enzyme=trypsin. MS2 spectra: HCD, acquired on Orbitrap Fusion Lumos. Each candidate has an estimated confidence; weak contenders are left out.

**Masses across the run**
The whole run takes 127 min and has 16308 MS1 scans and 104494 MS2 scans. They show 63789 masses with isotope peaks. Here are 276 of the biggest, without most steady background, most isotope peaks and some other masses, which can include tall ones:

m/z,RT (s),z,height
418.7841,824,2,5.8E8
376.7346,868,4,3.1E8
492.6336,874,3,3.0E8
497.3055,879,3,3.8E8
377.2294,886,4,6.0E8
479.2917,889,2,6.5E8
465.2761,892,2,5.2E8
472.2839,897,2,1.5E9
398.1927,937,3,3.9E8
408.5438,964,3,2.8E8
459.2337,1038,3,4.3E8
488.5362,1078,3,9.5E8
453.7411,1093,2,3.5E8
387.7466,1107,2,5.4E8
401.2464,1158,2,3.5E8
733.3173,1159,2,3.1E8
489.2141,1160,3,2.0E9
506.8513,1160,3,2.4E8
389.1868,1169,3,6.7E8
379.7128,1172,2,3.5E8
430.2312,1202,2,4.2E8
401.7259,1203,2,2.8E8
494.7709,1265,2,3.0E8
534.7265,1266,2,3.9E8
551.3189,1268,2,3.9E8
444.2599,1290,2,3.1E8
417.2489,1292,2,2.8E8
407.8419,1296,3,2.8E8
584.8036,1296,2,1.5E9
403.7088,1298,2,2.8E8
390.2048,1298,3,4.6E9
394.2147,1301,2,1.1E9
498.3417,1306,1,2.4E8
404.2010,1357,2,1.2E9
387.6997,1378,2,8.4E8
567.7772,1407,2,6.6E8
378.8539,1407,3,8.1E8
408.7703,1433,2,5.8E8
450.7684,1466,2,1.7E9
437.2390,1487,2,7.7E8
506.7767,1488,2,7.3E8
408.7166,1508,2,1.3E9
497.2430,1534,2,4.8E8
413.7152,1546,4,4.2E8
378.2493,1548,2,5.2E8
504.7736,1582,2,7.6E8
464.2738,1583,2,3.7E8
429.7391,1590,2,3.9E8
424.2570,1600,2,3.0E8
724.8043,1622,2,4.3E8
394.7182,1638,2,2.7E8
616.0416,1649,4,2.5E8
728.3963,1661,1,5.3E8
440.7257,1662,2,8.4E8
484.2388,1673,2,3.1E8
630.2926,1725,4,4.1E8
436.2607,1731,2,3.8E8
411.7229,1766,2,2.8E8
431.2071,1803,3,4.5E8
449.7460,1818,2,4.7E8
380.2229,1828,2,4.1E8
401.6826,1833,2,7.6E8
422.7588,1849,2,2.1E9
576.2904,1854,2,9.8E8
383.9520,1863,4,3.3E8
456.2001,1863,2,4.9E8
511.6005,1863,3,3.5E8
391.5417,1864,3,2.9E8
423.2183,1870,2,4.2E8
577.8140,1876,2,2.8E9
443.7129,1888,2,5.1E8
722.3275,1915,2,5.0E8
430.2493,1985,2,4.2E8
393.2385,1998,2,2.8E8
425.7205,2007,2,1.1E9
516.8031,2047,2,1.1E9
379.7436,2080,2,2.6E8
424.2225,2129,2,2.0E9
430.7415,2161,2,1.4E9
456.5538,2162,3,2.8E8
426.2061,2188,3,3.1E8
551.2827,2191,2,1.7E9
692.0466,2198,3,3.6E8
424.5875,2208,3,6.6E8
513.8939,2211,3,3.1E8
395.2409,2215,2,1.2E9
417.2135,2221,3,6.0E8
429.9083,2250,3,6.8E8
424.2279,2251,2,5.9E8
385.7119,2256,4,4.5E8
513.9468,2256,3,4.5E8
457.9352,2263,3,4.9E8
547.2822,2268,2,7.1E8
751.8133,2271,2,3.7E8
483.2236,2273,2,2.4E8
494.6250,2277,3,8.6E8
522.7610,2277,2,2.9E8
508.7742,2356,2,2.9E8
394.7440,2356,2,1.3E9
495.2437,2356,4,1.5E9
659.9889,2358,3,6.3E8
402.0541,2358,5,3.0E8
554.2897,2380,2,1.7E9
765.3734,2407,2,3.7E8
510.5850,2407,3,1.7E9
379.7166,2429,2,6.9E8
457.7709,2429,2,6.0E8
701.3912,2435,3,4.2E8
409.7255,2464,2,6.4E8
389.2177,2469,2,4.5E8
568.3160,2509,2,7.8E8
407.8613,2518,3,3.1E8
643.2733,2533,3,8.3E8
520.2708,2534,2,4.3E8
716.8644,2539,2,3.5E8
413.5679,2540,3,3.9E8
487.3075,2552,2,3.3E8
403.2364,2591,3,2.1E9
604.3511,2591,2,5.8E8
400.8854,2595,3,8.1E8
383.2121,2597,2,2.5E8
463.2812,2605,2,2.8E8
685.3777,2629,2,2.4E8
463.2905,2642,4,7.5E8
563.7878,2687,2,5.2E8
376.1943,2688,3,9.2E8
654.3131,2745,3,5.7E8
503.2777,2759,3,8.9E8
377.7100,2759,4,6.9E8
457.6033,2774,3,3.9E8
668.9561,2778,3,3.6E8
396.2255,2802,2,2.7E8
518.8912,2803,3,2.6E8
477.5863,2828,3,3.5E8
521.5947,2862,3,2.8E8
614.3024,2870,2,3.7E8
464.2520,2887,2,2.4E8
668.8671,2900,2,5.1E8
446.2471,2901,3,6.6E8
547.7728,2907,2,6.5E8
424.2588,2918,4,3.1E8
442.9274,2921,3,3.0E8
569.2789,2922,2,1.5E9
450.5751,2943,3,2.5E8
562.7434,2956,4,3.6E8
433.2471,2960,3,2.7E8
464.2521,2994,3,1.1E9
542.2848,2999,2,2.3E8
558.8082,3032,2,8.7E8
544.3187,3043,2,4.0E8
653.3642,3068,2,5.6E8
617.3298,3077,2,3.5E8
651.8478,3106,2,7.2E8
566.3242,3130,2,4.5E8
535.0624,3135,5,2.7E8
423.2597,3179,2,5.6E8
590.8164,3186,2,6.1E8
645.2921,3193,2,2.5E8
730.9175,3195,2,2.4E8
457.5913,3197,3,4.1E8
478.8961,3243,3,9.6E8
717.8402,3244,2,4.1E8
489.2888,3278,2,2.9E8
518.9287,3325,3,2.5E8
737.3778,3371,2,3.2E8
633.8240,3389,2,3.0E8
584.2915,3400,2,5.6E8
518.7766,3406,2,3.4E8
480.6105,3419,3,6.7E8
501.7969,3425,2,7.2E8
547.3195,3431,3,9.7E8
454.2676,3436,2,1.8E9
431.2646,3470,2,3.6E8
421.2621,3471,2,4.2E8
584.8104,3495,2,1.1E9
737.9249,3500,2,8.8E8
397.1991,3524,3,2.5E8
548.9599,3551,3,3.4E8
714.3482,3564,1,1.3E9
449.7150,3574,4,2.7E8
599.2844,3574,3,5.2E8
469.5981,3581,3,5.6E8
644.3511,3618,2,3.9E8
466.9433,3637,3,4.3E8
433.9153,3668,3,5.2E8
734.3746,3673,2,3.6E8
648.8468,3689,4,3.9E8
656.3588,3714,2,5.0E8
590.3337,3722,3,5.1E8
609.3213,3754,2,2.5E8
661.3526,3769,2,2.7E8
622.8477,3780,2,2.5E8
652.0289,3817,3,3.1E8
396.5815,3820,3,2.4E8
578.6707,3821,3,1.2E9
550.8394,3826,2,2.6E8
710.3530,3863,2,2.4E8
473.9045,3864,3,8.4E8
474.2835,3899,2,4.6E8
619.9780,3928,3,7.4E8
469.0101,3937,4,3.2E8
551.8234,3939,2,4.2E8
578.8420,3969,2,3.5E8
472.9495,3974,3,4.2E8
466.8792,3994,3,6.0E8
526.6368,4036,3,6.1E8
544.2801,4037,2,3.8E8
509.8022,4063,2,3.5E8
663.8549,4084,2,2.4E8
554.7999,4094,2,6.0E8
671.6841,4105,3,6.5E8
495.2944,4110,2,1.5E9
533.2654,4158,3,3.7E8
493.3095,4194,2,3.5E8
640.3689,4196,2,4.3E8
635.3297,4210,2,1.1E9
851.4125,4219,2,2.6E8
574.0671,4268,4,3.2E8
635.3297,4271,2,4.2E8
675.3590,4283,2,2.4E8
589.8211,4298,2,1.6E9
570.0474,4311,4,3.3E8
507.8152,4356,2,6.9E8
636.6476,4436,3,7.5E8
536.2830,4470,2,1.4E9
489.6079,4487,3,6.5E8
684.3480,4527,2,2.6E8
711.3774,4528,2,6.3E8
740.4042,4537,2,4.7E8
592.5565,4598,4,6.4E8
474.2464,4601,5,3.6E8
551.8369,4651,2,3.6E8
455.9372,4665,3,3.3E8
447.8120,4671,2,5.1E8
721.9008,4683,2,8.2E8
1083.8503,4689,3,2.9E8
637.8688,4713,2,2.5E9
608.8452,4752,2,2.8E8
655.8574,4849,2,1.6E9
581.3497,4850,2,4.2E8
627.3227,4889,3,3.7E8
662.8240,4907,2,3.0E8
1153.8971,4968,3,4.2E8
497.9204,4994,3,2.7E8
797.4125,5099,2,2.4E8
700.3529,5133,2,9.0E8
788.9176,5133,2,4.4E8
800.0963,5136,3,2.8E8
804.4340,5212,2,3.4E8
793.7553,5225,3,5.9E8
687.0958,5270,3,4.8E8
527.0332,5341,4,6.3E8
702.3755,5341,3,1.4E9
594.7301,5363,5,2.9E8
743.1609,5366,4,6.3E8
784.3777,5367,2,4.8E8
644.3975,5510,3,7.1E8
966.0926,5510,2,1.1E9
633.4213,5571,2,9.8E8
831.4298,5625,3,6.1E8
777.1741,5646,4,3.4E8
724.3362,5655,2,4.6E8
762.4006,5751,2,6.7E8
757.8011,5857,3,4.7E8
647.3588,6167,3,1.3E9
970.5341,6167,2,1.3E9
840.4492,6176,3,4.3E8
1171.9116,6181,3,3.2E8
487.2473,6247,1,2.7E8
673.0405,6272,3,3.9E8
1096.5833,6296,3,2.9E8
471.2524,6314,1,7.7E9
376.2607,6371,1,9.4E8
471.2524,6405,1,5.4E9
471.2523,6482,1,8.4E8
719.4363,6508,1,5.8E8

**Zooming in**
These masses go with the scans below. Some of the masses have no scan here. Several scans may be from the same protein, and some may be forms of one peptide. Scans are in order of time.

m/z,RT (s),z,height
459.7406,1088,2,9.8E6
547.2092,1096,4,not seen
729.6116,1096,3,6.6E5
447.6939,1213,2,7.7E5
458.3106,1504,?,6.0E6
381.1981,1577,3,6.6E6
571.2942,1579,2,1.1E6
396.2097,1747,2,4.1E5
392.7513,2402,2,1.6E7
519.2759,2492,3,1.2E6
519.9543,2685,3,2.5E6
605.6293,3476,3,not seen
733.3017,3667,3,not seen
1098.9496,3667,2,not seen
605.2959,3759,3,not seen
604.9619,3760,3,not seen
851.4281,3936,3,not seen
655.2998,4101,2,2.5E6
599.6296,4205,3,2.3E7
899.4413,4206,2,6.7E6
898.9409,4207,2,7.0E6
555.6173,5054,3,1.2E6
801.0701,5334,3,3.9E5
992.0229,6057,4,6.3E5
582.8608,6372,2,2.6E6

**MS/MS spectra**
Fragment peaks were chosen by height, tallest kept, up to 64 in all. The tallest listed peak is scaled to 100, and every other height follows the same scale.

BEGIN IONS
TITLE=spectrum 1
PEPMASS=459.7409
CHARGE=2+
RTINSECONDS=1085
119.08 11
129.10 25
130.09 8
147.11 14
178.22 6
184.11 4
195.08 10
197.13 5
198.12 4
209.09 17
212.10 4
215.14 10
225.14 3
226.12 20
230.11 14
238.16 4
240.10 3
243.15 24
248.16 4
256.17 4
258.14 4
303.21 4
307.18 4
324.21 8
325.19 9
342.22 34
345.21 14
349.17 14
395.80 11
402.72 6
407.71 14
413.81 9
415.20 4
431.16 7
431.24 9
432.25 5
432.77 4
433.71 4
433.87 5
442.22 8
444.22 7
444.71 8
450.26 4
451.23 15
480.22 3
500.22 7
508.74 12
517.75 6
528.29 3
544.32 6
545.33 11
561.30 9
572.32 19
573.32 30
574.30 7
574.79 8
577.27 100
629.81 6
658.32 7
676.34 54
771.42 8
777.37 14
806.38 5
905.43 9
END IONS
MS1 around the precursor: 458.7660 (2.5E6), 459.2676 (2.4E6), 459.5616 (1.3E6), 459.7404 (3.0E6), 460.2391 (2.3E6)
Candidate: NKVPMSDK - very strong, 99%
Peak identities:
129.10 → y1-H2O
130.09 → y1-NH3
147.11 → y1
197.13 → internal VP
225.14 → b2-H2O
226.12 → b2-NH3
243.15 → b2
324.21 → b3-H2O
325.19 → b3-NH3
342.22 → b3
349.17 → y3
402.72 → y7²⁺
415.20 → internal VPMS
431.16 → internal PMSD
451.23 → prec-NH3²⁺
480.22 → y4
577.27 → y5
658.32 → y6-H2O
676.34 → y6

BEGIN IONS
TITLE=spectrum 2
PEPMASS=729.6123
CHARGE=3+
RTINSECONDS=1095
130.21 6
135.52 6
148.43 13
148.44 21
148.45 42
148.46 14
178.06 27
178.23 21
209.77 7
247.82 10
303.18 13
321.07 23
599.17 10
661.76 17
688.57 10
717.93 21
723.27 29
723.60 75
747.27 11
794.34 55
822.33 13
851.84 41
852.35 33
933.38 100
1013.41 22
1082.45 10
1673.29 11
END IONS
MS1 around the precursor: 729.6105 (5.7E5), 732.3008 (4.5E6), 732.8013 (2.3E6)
Candidate: C(+57.02)C(+57.02)YDGAHRNDDETC(+57.02)EQR via the M+1 peak - very strong, 99%
Peak identities:
303.18 → y2
321.07 → b2
599.17 → b4
661.76 → y10²⁺
723.27 → prec-H2O³⁺
723.60 → prec-NH3³⁺
747.27 → b12²⁺
794.34 → y13²⁺
822.33 → y6
851.84 → y14²⁺
933.38 → y15²⁺
1013.41 → y16²⁺

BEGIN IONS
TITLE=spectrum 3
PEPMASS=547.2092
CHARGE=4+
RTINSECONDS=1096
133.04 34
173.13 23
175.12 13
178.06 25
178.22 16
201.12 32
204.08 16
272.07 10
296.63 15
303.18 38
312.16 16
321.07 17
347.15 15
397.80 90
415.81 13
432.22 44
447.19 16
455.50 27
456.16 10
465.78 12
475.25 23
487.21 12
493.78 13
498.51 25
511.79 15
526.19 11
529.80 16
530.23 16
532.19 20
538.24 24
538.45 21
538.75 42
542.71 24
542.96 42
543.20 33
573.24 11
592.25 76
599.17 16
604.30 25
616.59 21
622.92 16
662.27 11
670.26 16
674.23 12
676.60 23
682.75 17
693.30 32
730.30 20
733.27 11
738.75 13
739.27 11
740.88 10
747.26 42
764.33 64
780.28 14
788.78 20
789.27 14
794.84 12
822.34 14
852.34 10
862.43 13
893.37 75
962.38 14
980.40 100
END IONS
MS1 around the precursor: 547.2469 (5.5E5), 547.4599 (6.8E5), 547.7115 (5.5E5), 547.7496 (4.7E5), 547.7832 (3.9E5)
Candidate: C(+57.02)C(+57.02)YDGAHRNDDETC(+57.02)EQR - very strong, 99%
Peak identities:
133.04 → a1
175.12 → y1
296.63 → y4²⁺
303.18 → y2
321.07 → b2
347.15 → y5²⁺
432.22 → y3
455.50 → b11³⁺
487.21 → y11³⁺
498.51 → b12³⁺
532.19 → b13³⁺
542.71 → prec-H2O⁴⁺
542.96 → prec-NH3⁴⁺
543.20 → prec-NH3⁴⁺ M+1
592.25 → y4
599.17 → b4
674.23 → b11-NH3²⁺
682.75 → b11²⁺
693.30 → y5
730.30 → y11²⁺
738.75 → b12-NH3²⁺
747.26 → b12²⁺
788.78 → b13-H2O²⁺
789.27 → b13-NH3²⁺
822.34 → y6
Probable co-eluting peptide: LSEC(+57.02)EEQAK [z=2] - b2 201.12, y4 475.25, y5 604.30, y6 764.33, y7 893.37, y8 980.40

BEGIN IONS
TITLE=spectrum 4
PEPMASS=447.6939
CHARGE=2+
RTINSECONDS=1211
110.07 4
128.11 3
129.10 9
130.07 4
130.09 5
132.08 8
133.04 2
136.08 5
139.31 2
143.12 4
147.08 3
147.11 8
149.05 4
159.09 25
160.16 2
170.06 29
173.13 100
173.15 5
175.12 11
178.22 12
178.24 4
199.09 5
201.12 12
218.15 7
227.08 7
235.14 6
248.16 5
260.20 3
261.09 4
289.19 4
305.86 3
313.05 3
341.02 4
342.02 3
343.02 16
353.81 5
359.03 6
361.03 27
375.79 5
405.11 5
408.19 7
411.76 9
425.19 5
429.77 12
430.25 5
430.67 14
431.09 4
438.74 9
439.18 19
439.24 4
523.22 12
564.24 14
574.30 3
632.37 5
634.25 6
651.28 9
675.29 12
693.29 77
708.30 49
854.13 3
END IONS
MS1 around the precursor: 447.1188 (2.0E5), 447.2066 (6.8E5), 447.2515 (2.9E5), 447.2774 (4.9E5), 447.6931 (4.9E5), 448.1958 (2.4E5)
Candidate: WGQDC(+57.02)TK - very strong, 99%
Peak identities:
129.10 → y1-H2O
130.09 → y1-NH3
133.04 → imm(C(cam))
147.11 → y1
159.09 → imm(W)
248.16 → y2
408.19 → y3
439.18 → prec-NH3²⁺
523.22 → y4
634.25 → y5-NH3
651.28 → y5
708.30 → y6

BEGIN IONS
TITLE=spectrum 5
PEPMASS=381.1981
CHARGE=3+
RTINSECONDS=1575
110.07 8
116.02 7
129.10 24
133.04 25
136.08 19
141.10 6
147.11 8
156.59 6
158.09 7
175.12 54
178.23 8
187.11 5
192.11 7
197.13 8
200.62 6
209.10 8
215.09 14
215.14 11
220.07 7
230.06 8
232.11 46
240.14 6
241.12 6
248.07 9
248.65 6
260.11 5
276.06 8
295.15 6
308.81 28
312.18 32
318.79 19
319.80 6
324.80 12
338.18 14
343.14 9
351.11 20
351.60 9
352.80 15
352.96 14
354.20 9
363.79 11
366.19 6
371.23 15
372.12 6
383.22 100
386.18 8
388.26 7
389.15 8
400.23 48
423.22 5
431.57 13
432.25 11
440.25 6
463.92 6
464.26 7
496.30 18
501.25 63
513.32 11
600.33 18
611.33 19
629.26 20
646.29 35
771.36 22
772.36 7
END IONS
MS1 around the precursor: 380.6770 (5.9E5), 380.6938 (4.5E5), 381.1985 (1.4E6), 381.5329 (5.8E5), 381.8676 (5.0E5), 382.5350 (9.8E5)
Candidate: KELC(+57.02)DIAHR - very strong, 99%
Peak identities:
110.07 → imm(H)
133.04 → imm(C(cam))
156.59 → y2²⁺
158.09 → y1-NH3
175.12 → y1
192.11 → y3²⁺
240.14 → b2-H2O
241.12 → b2-NH3
248.65 → y4²⁺
295.15 → y2-NH3
312.18 → y2
354.20 → b3-NH3
366.19 → y3-NH3
371.23 → b3
383.22 → y3
386.18 → y6²⁺
389.15 → internal LC(+57.02)D
496.30 → y4
611.33 → y5
629.26 → b5-NH3
646.29 → b5
771.36 → y6

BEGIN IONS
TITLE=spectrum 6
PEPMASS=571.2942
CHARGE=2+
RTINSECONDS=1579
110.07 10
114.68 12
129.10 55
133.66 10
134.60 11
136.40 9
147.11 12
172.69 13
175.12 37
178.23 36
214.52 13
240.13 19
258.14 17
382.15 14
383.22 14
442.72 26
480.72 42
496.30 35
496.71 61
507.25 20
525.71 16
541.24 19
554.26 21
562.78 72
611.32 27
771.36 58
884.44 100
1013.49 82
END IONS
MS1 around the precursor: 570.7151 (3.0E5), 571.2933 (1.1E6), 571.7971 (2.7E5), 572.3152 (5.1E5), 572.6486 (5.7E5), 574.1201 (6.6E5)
Same neutral mass as scan 5, at another charge and at about the same time. The peaks in common include scan 5's y1, y3, y4, y5 and y6.
Candidate: KELC(+57.02)DIAHR - very strong, 99%
Peak identities:
110.07 → imm(H)
175.12 → y1
240.13 → b2-H2O
258.14 → b2
383.22 → y3
442.72 → y7²⁺
496.30 → y4
507.25 → y8²⁺
562.78 → prec-NH3²⁺
611.32 → y5
771.36 → y6
884.44 → y7
1013.49 → y8

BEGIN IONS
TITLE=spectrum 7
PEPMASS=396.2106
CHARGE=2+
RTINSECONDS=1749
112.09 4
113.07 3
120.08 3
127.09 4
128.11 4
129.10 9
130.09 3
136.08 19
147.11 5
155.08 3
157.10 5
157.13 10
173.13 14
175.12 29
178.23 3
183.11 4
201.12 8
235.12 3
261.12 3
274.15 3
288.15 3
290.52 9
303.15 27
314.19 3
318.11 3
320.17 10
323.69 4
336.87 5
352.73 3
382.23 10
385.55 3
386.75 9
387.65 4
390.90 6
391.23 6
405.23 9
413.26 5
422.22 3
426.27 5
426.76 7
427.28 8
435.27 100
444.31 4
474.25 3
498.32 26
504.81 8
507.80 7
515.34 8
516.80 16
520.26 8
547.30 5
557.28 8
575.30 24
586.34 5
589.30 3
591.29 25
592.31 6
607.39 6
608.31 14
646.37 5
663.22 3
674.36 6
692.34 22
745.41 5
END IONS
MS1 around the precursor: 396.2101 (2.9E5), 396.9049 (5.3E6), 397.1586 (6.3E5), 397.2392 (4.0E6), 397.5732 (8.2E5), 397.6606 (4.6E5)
Candidate: VTADMVR - very strong, 99%
Peak identities:
112.09 → imm(R-NH3)
173.13 → a2
175.12 → y1
183.11 → b2-H2O
201.12 → b2
405.23 → y3
520.26 → y4
591.29 → y5
692.34 → y6

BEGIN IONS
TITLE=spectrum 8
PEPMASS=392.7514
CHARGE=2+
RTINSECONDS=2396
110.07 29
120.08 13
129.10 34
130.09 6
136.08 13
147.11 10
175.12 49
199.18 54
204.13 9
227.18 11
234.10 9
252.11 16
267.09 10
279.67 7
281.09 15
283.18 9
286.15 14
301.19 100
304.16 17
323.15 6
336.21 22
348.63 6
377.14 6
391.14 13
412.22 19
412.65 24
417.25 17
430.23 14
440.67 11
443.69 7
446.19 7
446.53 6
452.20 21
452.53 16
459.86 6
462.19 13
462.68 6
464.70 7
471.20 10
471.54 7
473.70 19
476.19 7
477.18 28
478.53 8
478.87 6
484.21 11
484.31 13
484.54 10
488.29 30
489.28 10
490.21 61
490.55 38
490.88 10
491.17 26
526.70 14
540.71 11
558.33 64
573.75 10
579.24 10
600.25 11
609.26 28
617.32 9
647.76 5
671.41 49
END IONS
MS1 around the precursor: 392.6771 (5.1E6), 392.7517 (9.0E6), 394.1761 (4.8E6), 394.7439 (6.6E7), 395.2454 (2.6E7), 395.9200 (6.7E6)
Candidate: LLKEPGK - weak, 60%; ILKPGEK - very weak, 10%; LKLEPGK - very weak, 5%; none of these - very weak, 25%
Peak identities (first sequence):
129.10 → y1-H2O
130.09 → y1-NH3
147.11 → y1
199.18 → a2
204.13 → y2
227.18 → b2
279.67 → y5²⁺
283.18 → y3-H2O
301.19 → y3
336.21 → y6²⁺
412.22 → y4-H2O
430.23 → y4
484.31 → b4
558.33 → y5
671.41 → y6

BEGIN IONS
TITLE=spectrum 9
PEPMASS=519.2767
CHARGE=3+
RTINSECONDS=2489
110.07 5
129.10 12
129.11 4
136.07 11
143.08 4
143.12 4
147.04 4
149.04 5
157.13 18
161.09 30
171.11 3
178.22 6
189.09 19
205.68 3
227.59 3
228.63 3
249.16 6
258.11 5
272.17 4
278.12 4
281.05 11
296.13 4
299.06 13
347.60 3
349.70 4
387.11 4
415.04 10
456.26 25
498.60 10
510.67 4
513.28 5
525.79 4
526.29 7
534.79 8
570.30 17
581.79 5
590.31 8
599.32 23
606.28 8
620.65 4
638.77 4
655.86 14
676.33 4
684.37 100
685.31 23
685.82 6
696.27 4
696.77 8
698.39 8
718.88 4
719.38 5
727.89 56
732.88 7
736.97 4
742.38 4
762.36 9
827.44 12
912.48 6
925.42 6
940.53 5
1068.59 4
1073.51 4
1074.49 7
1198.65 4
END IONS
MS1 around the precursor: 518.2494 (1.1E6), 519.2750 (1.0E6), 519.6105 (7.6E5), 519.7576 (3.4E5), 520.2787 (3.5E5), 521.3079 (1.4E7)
Candidate: TSGLEQLEKNPSPR - very strong, 99%
Peak identities:
143.12 → internal GL-CO
161.09 → a2
171.11 → internal GL
189.09 → b2
228.63 → y4²⁺
258.11 → internal EQ
272.17 → y2
349.70 → y6²⁺
456.26 → y4
513.28 → prec-H2O³⁺
525.79 → y9-H2O²⁺
526.29 → y9-NH3²⁺
534.79 → y9²⁺
570.30 → y5
590.31 → b11-H2O²⁺
655.86 → y11²⁺
684.37 → y12²⁺
698.39 → y6
718.88 → y13-H2O²⁺
719.38 → y13-NH3²⁺
727.89 → y13²⁺
827.44 → y7
940.53 → y8
1068.59 → y9

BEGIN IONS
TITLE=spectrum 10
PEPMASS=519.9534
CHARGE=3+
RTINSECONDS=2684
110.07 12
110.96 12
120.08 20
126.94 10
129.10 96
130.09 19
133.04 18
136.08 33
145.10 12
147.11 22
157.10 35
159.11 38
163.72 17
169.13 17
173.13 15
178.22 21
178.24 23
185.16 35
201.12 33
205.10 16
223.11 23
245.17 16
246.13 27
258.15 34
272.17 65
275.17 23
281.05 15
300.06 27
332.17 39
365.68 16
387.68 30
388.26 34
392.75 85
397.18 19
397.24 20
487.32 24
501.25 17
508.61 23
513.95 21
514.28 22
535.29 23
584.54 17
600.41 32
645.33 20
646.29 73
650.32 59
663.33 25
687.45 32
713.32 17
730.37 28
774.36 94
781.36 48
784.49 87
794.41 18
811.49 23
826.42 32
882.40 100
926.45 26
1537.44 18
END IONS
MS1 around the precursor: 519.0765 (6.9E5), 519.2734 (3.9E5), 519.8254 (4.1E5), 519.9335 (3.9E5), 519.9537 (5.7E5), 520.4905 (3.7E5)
Candidate: C(+57.02)IRSEQPSLVIQK - very strong, 99%
Peak identities:
129.10 → y1-H2O
130.09 → y1-NH3
133.04 → a1
147.11 → y1
246.13 → a2
258.15 → y2-NH3
275.17 → y2
387.68 → b6²⁺
388.26 → y3
392.75 → y7²⁺
487.32 → y4
513.95 → prec-H2O³⁺
514.28 → prec-NH3³⁺
600.41 → y5
646.29 → b5
687.45 → y6
774.36 → b6
784.49 → y7

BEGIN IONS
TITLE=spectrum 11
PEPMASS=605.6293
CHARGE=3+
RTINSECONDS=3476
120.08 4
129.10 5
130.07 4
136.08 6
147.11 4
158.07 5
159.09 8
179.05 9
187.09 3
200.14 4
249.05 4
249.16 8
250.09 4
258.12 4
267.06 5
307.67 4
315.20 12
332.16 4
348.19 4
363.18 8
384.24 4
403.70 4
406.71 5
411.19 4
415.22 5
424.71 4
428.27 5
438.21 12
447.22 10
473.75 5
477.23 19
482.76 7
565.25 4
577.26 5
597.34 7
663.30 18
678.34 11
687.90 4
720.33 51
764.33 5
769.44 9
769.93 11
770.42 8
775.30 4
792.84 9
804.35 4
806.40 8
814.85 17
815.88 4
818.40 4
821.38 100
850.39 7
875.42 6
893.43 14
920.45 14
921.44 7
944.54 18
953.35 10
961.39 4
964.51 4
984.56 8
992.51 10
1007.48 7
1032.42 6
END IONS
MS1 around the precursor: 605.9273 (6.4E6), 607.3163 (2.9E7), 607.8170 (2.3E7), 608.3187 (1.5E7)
Candidate: INRFM(+15.99)QSVTGWNMGR via the M+2 peak - very strong, 99%
Peak identities:
120.08 → imm(F)
159.09 → imm(W)
200.14 → a2
332.16 → y5²⁺
363.18 → y3
384.24 → b3
403.70 → b6²⁺
411.19 → y7²⁺
438.21 → b7-H2O²⁺
447.22 → b7²⁺
477.23 → y4
565.25 → internal NRFM(+15.99)
663.30 → y5
678.34 → b5
720.33 → y6
804.35 → y7-NH3
806.40 → b6
818.40 → y14-CH4SO²⁺
821.38 → y7
850.39 → y14²⁺
875.42 → b7-H2O
893.43 → b7
920.45 → y8
964.51 → a8
992.51 → b8
1007.48 → y9

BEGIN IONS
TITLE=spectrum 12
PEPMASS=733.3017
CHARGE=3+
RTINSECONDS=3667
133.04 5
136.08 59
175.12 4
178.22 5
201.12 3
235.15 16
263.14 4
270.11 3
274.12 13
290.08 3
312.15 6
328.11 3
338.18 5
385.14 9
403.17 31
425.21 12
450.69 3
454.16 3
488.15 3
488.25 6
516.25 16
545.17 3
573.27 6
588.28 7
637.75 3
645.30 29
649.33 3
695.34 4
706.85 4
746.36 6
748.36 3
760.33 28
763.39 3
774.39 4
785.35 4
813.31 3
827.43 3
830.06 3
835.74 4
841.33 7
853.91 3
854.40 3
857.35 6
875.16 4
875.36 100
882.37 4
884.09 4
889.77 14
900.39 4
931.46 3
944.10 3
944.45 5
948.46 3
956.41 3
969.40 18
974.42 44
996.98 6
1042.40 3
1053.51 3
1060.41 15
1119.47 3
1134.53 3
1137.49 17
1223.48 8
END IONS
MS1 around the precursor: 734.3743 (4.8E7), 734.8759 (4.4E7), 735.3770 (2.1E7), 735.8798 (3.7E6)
Candidate: LC(+57.02)EIGPDDC(+57.02)YVDDGYSYR via the M+1 peak - very strong, 99%
Peak identities:
133.04 → imm(C(cam))
136.08 → imm(Y)
175.12 → y1
235.15 → internal YV-CO
263.14 → internal YV
270.11 → internal GPD
274.12 → b2
290.08 → internal C(+57.02)E
328.11 → internal PDD
338.18 → y2
385.14 → internal GPDD
403.17 → b3
425.21 → y3
488.25 → a4
516.25 → b4
573.27 → b5
588.28 → y4
645.30 → y5
760.33 → y6
785.35 → b7
841.33 → y14²⁺
857.35 → y7-H2O
875.36 → y7
882.37 → b8-H2O
900.39 → b8
956.41 → y8-H2O
974.42 → y8
1042.40 → y17²⁺
1060.41 → b9
1119.47 → y9-H2O
1137.49 → y9
1223.48 → b10

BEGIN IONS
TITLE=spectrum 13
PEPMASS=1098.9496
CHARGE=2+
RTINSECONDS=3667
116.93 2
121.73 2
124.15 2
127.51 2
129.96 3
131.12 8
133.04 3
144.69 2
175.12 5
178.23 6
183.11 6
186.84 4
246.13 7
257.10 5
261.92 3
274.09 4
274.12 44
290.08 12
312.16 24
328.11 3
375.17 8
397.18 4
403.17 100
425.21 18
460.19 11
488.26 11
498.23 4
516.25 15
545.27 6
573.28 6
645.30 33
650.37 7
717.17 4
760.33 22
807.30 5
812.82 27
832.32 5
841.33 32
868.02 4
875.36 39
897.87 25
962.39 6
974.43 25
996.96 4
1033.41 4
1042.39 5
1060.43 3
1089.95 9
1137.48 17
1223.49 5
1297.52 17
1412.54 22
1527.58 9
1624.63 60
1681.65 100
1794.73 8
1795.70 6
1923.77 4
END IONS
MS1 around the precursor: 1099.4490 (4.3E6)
Candidate: LC(+57.02)EIGPDDC(+57.02)YVDDGYSYR - very strong, 99%
Peak identities:
133.04 → imm(C(cam))
175.12 → y1
246.13 → a2
274.12 → b2
290.08 → internal C(+57.02)E
328.11 → internal PDD
375.17 → a3
403.17 → b3
425.21 → y3
460.19 → internal C(+57.02)EIG
488.26 → a4
498.23 → b4-H2O
516.25 → b4
573.28 → b5
645.30 → y5
760.33 → y6
812.82 → y13²⁺
832.32 → y14-H2O²⁺
841.33 → y14²⁺
875.36 → y7
897.87 → y15²⁺
962.39 → y16²⁺
974.43 → y8
1033.41 → y17-H2O²⁺
1042.39 → y17²⁺
1089.95 → prec-H2O²⁺
1137.48 → y9
1297.52 → y10
1412.54 → y11
1527.58 → y12
1624.63 → y13
1681.65 → y14
1794.73 → y15
1923.77 → y16

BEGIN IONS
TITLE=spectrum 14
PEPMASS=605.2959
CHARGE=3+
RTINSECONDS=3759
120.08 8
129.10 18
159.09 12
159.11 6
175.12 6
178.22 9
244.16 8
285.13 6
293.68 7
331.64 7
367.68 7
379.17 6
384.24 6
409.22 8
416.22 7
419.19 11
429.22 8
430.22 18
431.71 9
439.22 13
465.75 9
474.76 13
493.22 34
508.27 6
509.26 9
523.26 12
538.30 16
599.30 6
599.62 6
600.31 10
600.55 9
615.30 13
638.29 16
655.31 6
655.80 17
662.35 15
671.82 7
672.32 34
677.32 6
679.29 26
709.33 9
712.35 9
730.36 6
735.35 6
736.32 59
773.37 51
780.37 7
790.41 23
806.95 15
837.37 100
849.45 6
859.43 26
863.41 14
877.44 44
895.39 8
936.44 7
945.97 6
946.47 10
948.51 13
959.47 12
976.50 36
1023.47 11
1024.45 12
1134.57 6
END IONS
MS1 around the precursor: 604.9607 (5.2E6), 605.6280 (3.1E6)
Candidate: INRFMQSVTGWNM(+15.99)GR via the M+1 peak - very strong, 99%
Peak identities:
120.08 → imm(F)
159.09 → imm(W)
175.12 → y1
331.64 → y5-NH3²⁺
379.17 → y3
384.24 → b3
416.22 → internal QSVT
419.19 → y7²⁺
429.22 → y4-CH4SO
430.22 → b7-H2O²⁺
439.22 → b7²⁺
493.22 → y4
662.35 → b5
672.32 → y6-CH4SO
679.29 → y5
709.33 → b12-NH3²⁺
736.32 → y6
773.37 → b6-NH3
790.41 → b6
837.37 → y7
859.43 → b7-H2O
877.44 → b7
936.44 → y8
948.51 → a8
959.47 → b8-NH3
976.50 → b8
1023.47 → y9
1134.57 → b10

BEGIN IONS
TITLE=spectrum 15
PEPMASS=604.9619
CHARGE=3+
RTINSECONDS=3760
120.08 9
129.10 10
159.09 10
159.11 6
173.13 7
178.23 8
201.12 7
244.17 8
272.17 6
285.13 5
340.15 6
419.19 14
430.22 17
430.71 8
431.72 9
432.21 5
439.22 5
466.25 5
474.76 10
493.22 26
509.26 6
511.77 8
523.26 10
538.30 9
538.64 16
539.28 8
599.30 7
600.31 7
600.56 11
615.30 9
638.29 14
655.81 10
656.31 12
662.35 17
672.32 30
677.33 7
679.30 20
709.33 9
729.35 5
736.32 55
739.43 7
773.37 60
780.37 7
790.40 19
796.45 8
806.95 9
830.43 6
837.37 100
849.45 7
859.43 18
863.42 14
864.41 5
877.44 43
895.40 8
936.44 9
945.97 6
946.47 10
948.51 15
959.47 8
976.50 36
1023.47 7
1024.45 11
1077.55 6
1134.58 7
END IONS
Candidate: INRFMQSVTGWNM(+15.99)GR - very strong, 99%
Peak identities:
120.08 → imm(F)
159.09 → imm(W)
173.13 → internal VT-CO
201.12 → internal VT
340.15 → y5²⁺
419.19 → y7²⁺
430.22 → b7-H2O²⁺
430.71 → b7-NH3²⁺
439.22 → b7²⁺
493.22 → y4
539.28 → b9²⁺
615.30 → y5-CH4SO
662.35 → b5
672.32 → y6-CH4SO
679.30 → y5
709.33 → b12-NH3²⁺
736.32 → y6
773.37 → b6-NH3
790.40 → b6
837.37 → y7
849.45 → a7
859.43 → b7-H2O
877.44 → b7
936.44 → y8
948.51 → a8
959.47 → b8-NH3
976.50 → b8
1023.47 → y9
1077.55 → b9
1134.58 → b10

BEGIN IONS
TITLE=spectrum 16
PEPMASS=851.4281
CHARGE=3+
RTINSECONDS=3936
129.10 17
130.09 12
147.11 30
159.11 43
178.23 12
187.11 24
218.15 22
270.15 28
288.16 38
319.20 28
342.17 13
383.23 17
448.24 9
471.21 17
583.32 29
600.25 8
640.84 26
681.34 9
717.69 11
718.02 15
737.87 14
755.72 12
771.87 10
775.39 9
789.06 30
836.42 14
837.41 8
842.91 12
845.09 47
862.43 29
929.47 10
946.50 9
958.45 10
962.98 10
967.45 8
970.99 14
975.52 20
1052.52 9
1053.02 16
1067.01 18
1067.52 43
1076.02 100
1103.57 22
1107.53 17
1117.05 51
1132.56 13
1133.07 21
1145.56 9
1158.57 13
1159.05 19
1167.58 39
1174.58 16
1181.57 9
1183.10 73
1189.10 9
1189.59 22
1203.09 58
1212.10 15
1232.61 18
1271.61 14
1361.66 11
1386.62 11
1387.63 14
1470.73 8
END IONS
Candidate: SVTLPEAC(+57.02)RQEDRWVLYETAK via the M+1 peak - very strong, 99%
Peak identities:
129.10 → y1-H2O
130.09 → y1-NH3
147.11 → y1
159.11 → a2
187.11 → b2
218.15 → y2
270.15 → b3-H2O
288.16 → b3
319.20 → y3
383.23 → b4-H2O
448.24 → y4
583.32 → y9²⁺
640.84 → y10²⁺
771.87 → b13²⁺
789.06 → y19³⁺
845.09 → prec-H2O³⁺
962.98 → y15²⁺
970.99 → b16²⁺
1052.52 → b17²⁺
1053.02 → b17²⁺ M+1
1067.01 → y17-H2O²⁺
1067.52 → y17-NH3²⁺
1076.02 → y17²⁺
1117.05 → b18²⁺
1132.56 → y18²⁺
1133.07 → y18²⁺ M+1
1158.57 → b19-H2O²⁺
1159.05 → b19-NH3²⁺
1167.58 → b19²⁺
1174.58 → y19-NH3²⁺
1183.10 → y19²⁺
1203.09 → b20²⁺
1232.61 → y20²⁺
1271.61 → b11
1386.62 → b12
1387.63 → b12 M+1

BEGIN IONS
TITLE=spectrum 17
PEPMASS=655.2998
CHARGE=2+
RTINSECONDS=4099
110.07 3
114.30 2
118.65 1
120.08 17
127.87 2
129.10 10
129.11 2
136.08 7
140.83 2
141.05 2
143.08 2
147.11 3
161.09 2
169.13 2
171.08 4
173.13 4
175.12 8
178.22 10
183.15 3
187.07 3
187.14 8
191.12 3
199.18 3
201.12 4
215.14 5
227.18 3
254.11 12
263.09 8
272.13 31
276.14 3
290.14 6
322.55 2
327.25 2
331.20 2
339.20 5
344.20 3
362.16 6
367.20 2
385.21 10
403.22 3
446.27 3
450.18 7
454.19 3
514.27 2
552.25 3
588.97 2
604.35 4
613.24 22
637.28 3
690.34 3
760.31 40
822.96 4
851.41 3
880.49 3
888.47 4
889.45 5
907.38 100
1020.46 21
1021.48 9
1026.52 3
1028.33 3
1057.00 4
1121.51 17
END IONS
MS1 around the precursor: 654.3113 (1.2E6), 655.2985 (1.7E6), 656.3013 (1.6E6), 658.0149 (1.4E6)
Candidate: STTIFFYC(+57.02)DR - very strong, 99%
Peak identities:
120.08 → imm(F)
136.08 → imm(Y)
161.09 → a2
171.08 → b2-H2O
175.12 → y1
187.14 → internal TI-CO
215.14 → internal TI
272.13 → b3-H2O
290.14 → b3
385.21 → b4-H2O
403.22 → b4
450.18 → y3
454.19 → y6²⁺
613.24 → y4
760.31 → y5
907.38 → y6
1020.46 → b8
1121.51 → y8

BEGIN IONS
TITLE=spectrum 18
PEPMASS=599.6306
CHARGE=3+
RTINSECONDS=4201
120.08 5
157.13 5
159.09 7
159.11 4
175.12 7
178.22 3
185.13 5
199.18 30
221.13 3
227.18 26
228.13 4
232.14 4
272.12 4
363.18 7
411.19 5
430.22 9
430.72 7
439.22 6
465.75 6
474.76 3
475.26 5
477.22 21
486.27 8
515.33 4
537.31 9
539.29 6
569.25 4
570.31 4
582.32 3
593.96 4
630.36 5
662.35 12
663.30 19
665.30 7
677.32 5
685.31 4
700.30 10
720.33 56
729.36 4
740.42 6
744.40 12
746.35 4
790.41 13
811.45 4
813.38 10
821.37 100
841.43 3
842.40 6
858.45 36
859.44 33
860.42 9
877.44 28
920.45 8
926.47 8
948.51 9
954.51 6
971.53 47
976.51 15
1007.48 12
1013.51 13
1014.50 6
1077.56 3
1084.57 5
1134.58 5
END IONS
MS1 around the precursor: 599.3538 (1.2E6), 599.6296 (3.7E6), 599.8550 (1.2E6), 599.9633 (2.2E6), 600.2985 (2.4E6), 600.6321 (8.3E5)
Relative to scan 15, this peptide measures about 15.99 Da lighter. The peaks in common include that scan's b5, b6, b7, b7²⁺, b8, b9, b9²⁺ and b10. Moved by the same mass, divided by the ion's charge: scan 15's y4 to 477.22, y5 to 663.30, y6 to 720.33, y7 to 821.37, y7²⁺ to 411.19.
Candidate: INRFMQSVTGWNMGR - very strong, 99%
Peak identities:
120.08 → imm(F)
159.09 → imm(W)
175.12 → y1
228.13 → b2
232.14 → y2
363.18 → y3
411.19 → y7²⁺
430.22 → b7-H2O²⁺
439.22 → b7²⁺
477.22 → y4
539.29 → b9²⁺
593.96 → prec-NH3³⁺
662.35 → b5
663.30 → y5
720.33 → y6
790.41 → b6
821.37 → y7
842.40 → y14²⁺
859.44 → b7-H2O
877.44 → b7
920.45 → y8
948.51 → a8
976.51 → b8
1007.48 → y9
1077.56 → b9
1134.58 → b10

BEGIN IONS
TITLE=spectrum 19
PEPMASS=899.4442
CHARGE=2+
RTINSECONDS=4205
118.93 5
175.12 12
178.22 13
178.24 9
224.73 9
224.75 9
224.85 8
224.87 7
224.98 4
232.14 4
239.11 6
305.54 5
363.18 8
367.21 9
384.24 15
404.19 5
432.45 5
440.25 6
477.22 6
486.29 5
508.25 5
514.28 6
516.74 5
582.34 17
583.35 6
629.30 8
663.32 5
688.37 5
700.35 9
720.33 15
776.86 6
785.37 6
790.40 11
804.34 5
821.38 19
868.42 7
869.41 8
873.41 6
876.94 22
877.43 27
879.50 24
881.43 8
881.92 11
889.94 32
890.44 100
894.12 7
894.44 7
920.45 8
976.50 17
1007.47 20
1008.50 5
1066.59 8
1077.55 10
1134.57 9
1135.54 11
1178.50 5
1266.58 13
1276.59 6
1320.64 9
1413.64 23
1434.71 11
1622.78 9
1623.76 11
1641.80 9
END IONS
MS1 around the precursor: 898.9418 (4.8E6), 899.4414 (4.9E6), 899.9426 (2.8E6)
Candidate: INRFMQSVTGWNMGR via the M+1 peak - very strong, 99%
Peak identities:
175.12 → y1
232.14 → y2
363.18 → y3
367.21 → b3-NH3
384.24 → b3
477.22 → y4
514.28 → b4-NH3
663.32 → y5
720.33 → y6
776.86 → y13-NH3²⁺
785.37 → y13²⁺
790.40 → b6
804.34 → y7-NH3
821.38 → y7
877.43 → b7
889.94 → prec-H2O²⁺
890.44 → prec-NH3²⁺
920.45 → y8
976.50 → b8
1007.47 → y9
1077.55 → b9
1134.57 → b10
1135.54 → y10
1266.58 → y11
1320.64 → b11
1413.64 → y12
1434.71 → b12
1622.78 → b14

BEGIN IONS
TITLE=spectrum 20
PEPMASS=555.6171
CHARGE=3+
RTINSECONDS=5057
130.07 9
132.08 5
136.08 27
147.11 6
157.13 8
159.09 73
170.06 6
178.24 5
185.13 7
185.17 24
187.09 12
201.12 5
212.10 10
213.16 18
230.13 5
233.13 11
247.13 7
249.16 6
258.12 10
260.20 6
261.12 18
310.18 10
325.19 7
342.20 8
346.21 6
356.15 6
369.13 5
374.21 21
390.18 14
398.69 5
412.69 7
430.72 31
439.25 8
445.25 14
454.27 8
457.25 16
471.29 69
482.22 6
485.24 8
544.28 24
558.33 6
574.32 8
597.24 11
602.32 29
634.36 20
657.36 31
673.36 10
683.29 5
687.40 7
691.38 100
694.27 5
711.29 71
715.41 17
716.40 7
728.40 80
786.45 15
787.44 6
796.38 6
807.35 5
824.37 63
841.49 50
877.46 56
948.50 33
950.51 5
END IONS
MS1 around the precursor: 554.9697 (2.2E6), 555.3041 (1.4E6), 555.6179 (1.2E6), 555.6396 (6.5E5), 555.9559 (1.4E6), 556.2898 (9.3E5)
Candidate: AHC(+57.02)LDNILALSFYK - strong, 90%
Peak identities:
136.08 → imm(Y)
147.11 → y1
310.18 → y2
356.15 → b6²⁺
369.13 → b3
412.69 → b7²⁺
457.25 → y3
482.22 → b4
544.28 → y4
597.24 → b5
657.36 → y5
683.29 → a6
694.27 → b6-NH3
711.29 → b6
728.40 → y6
807.35 → b7-NH3
824.37 → b7
841.49 → y7

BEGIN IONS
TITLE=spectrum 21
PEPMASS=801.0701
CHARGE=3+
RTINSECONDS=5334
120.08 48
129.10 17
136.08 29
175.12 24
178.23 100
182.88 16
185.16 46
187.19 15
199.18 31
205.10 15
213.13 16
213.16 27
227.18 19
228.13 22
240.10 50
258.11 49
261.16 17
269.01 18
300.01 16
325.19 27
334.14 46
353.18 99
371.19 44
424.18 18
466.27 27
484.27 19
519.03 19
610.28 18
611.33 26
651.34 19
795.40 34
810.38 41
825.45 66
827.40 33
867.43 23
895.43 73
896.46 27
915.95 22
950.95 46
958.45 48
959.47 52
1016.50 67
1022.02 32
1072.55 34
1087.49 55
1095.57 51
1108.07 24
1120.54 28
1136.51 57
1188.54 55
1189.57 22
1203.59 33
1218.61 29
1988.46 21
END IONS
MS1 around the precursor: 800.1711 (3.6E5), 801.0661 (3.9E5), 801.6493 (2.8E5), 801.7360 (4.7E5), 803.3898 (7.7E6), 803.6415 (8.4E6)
Candidate: EQLLQGLGFNLTEMSEGEIHR - very strong, 99%
Peak identities:
120.08 → imm(F)
175.12 → y1
199.18 → internal LL-CO
213.13 → y3²⁺
227.18 → internal LL
228.13 → internal NL
240.10 → b2-H2O
258.11 → b2
353.18 → b3-H2O
371.19 → b3
466.27 → b4-H2O
484.27 → b4
611.33 → y5
651.34 → b6-H2O
795.40 → prec-NH3³⁺
810.38 → y14²⁺
827.40 → y7
895.43 → y16²⁺
950.95 → y17-NH3²⁺
958.45 → y8
959.47 → y17²⁺
1072.55 → y19²⁺
1087.49 → y9
1188.54 → y10

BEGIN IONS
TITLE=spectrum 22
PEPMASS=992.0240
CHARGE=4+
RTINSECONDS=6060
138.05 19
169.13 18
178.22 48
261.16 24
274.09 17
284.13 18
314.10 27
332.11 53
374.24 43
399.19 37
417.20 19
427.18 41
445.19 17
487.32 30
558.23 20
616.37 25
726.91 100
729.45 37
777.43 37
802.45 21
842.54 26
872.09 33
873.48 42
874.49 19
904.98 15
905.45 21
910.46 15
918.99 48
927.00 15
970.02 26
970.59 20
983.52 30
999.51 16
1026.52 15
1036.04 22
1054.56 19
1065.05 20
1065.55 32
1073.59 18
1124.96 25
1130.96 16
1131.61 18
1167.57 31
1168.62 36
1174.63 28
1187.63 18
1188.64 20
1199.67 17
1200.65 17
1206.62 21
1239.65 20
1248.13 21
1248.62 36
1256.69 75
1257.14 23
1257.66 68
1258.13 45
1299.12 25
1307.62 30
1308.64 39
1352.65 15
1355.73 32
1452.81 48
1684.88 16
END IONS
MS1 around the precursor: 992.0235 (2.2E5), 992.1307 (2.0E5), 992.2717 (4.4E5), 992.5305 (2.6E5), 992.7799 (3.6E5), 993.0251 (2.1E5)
Candidate: ESDIMTTNGVIHVVDKLLYPADTPVGNDQLLEILNK - strong, 90%
Peak identities:
261.16 → y2
284.13 → internal PAD
314.10 → b3-H2O
332.11 → b3
374.24 → y3
417.20 → a4
427.18 → b4-H2O
445.19 → b4
487.32 → y4
558.23 → b5-H2O
616.37 → y5
726.91 → y13²⁺
729.45 → y6
777.43 → y14²⁺
842.54 → y7
918.99 → y17²⁺
970.59 → y8
983.52 → b18²⁺
1065.05 → b19²⁺
1065.55 → b19²⁺ M+1
1199.67 → y10
1206.62 → b22²⁺
1239.65 → y11-NH3
1248.13 → b23-H2O²⁺
1248.62 → b23-NH3²⁺
1256.69 → y11
1257.14 → b23²⁺
1452.81 → y13

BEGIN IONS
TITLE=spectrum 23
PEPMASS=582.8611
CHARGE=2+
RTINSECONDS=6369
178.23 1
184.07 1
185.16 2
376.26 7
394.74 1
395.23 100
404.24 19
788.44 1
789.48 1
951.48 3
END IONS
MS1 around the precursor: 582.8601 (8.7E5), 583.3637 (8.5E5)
Candidate: no confident match

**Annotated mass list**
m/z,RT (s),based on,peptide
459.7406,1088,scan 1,NKVPMSDK
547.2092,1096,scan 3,C(+57.02)C(+57.02)YDGAHRNDDETC(+57.02)EQR
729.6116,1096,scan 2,C(+57.02)C(+57.02)YDGAHRNDDETC(+57.02)EQR via the M+1 peak
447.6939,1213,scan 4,WGQDC(+57.02)TK
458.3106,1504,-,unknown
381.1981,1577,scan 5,KELC(+57.02)DIAHR
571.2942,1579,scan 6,KELC(+57.02)DIAHR
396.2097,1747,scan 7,VTADMVR
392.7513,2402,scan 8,LLKEPGK (uncertain)
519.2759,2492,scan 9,TSGLEQLEKNPSPR
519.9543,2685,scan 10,C(+57.02)IRSEQPSLVIQK
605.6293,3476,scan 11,INRFM(+15.99)QSVTGWNMGR via the M+2 peak
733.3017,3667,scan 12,LC(+57.02)EIGPDDC(+57.02)YVDDGYSYR via the M+1 peak
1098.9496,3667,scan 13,LC(+57.02)EIGPDDC(+57.02)YVDDGYSYR
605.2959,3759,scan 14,INRFMQSVTGWNM(+15.99)GR via the M+1 peak
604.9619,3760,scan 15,INRFMQSVTGWNM(+15.99)GR
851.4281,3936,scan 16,SVTLPEAC(+57.02)RQEDRWVLYETAK via the M+1 peak
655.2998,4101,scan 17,STTIFFYC(+57.02)DR
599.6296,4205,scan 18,INRFMQSVTGWNMGR
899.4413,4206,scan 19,INRFMQSVTGWNMGR via the M+1 peak
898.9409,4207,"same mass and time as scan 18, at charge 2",INRFMQSVTGWNMGR
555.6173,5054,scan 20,AHC(+57.02)LDNILALSFYK
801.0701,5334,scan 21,EQLLQGLGFNLTEMSEGEIHR
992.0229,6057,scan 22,ESDIMTTNGVIHVVDKLLYPADTPVGNDQLLEILNK
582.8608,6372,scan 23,unknown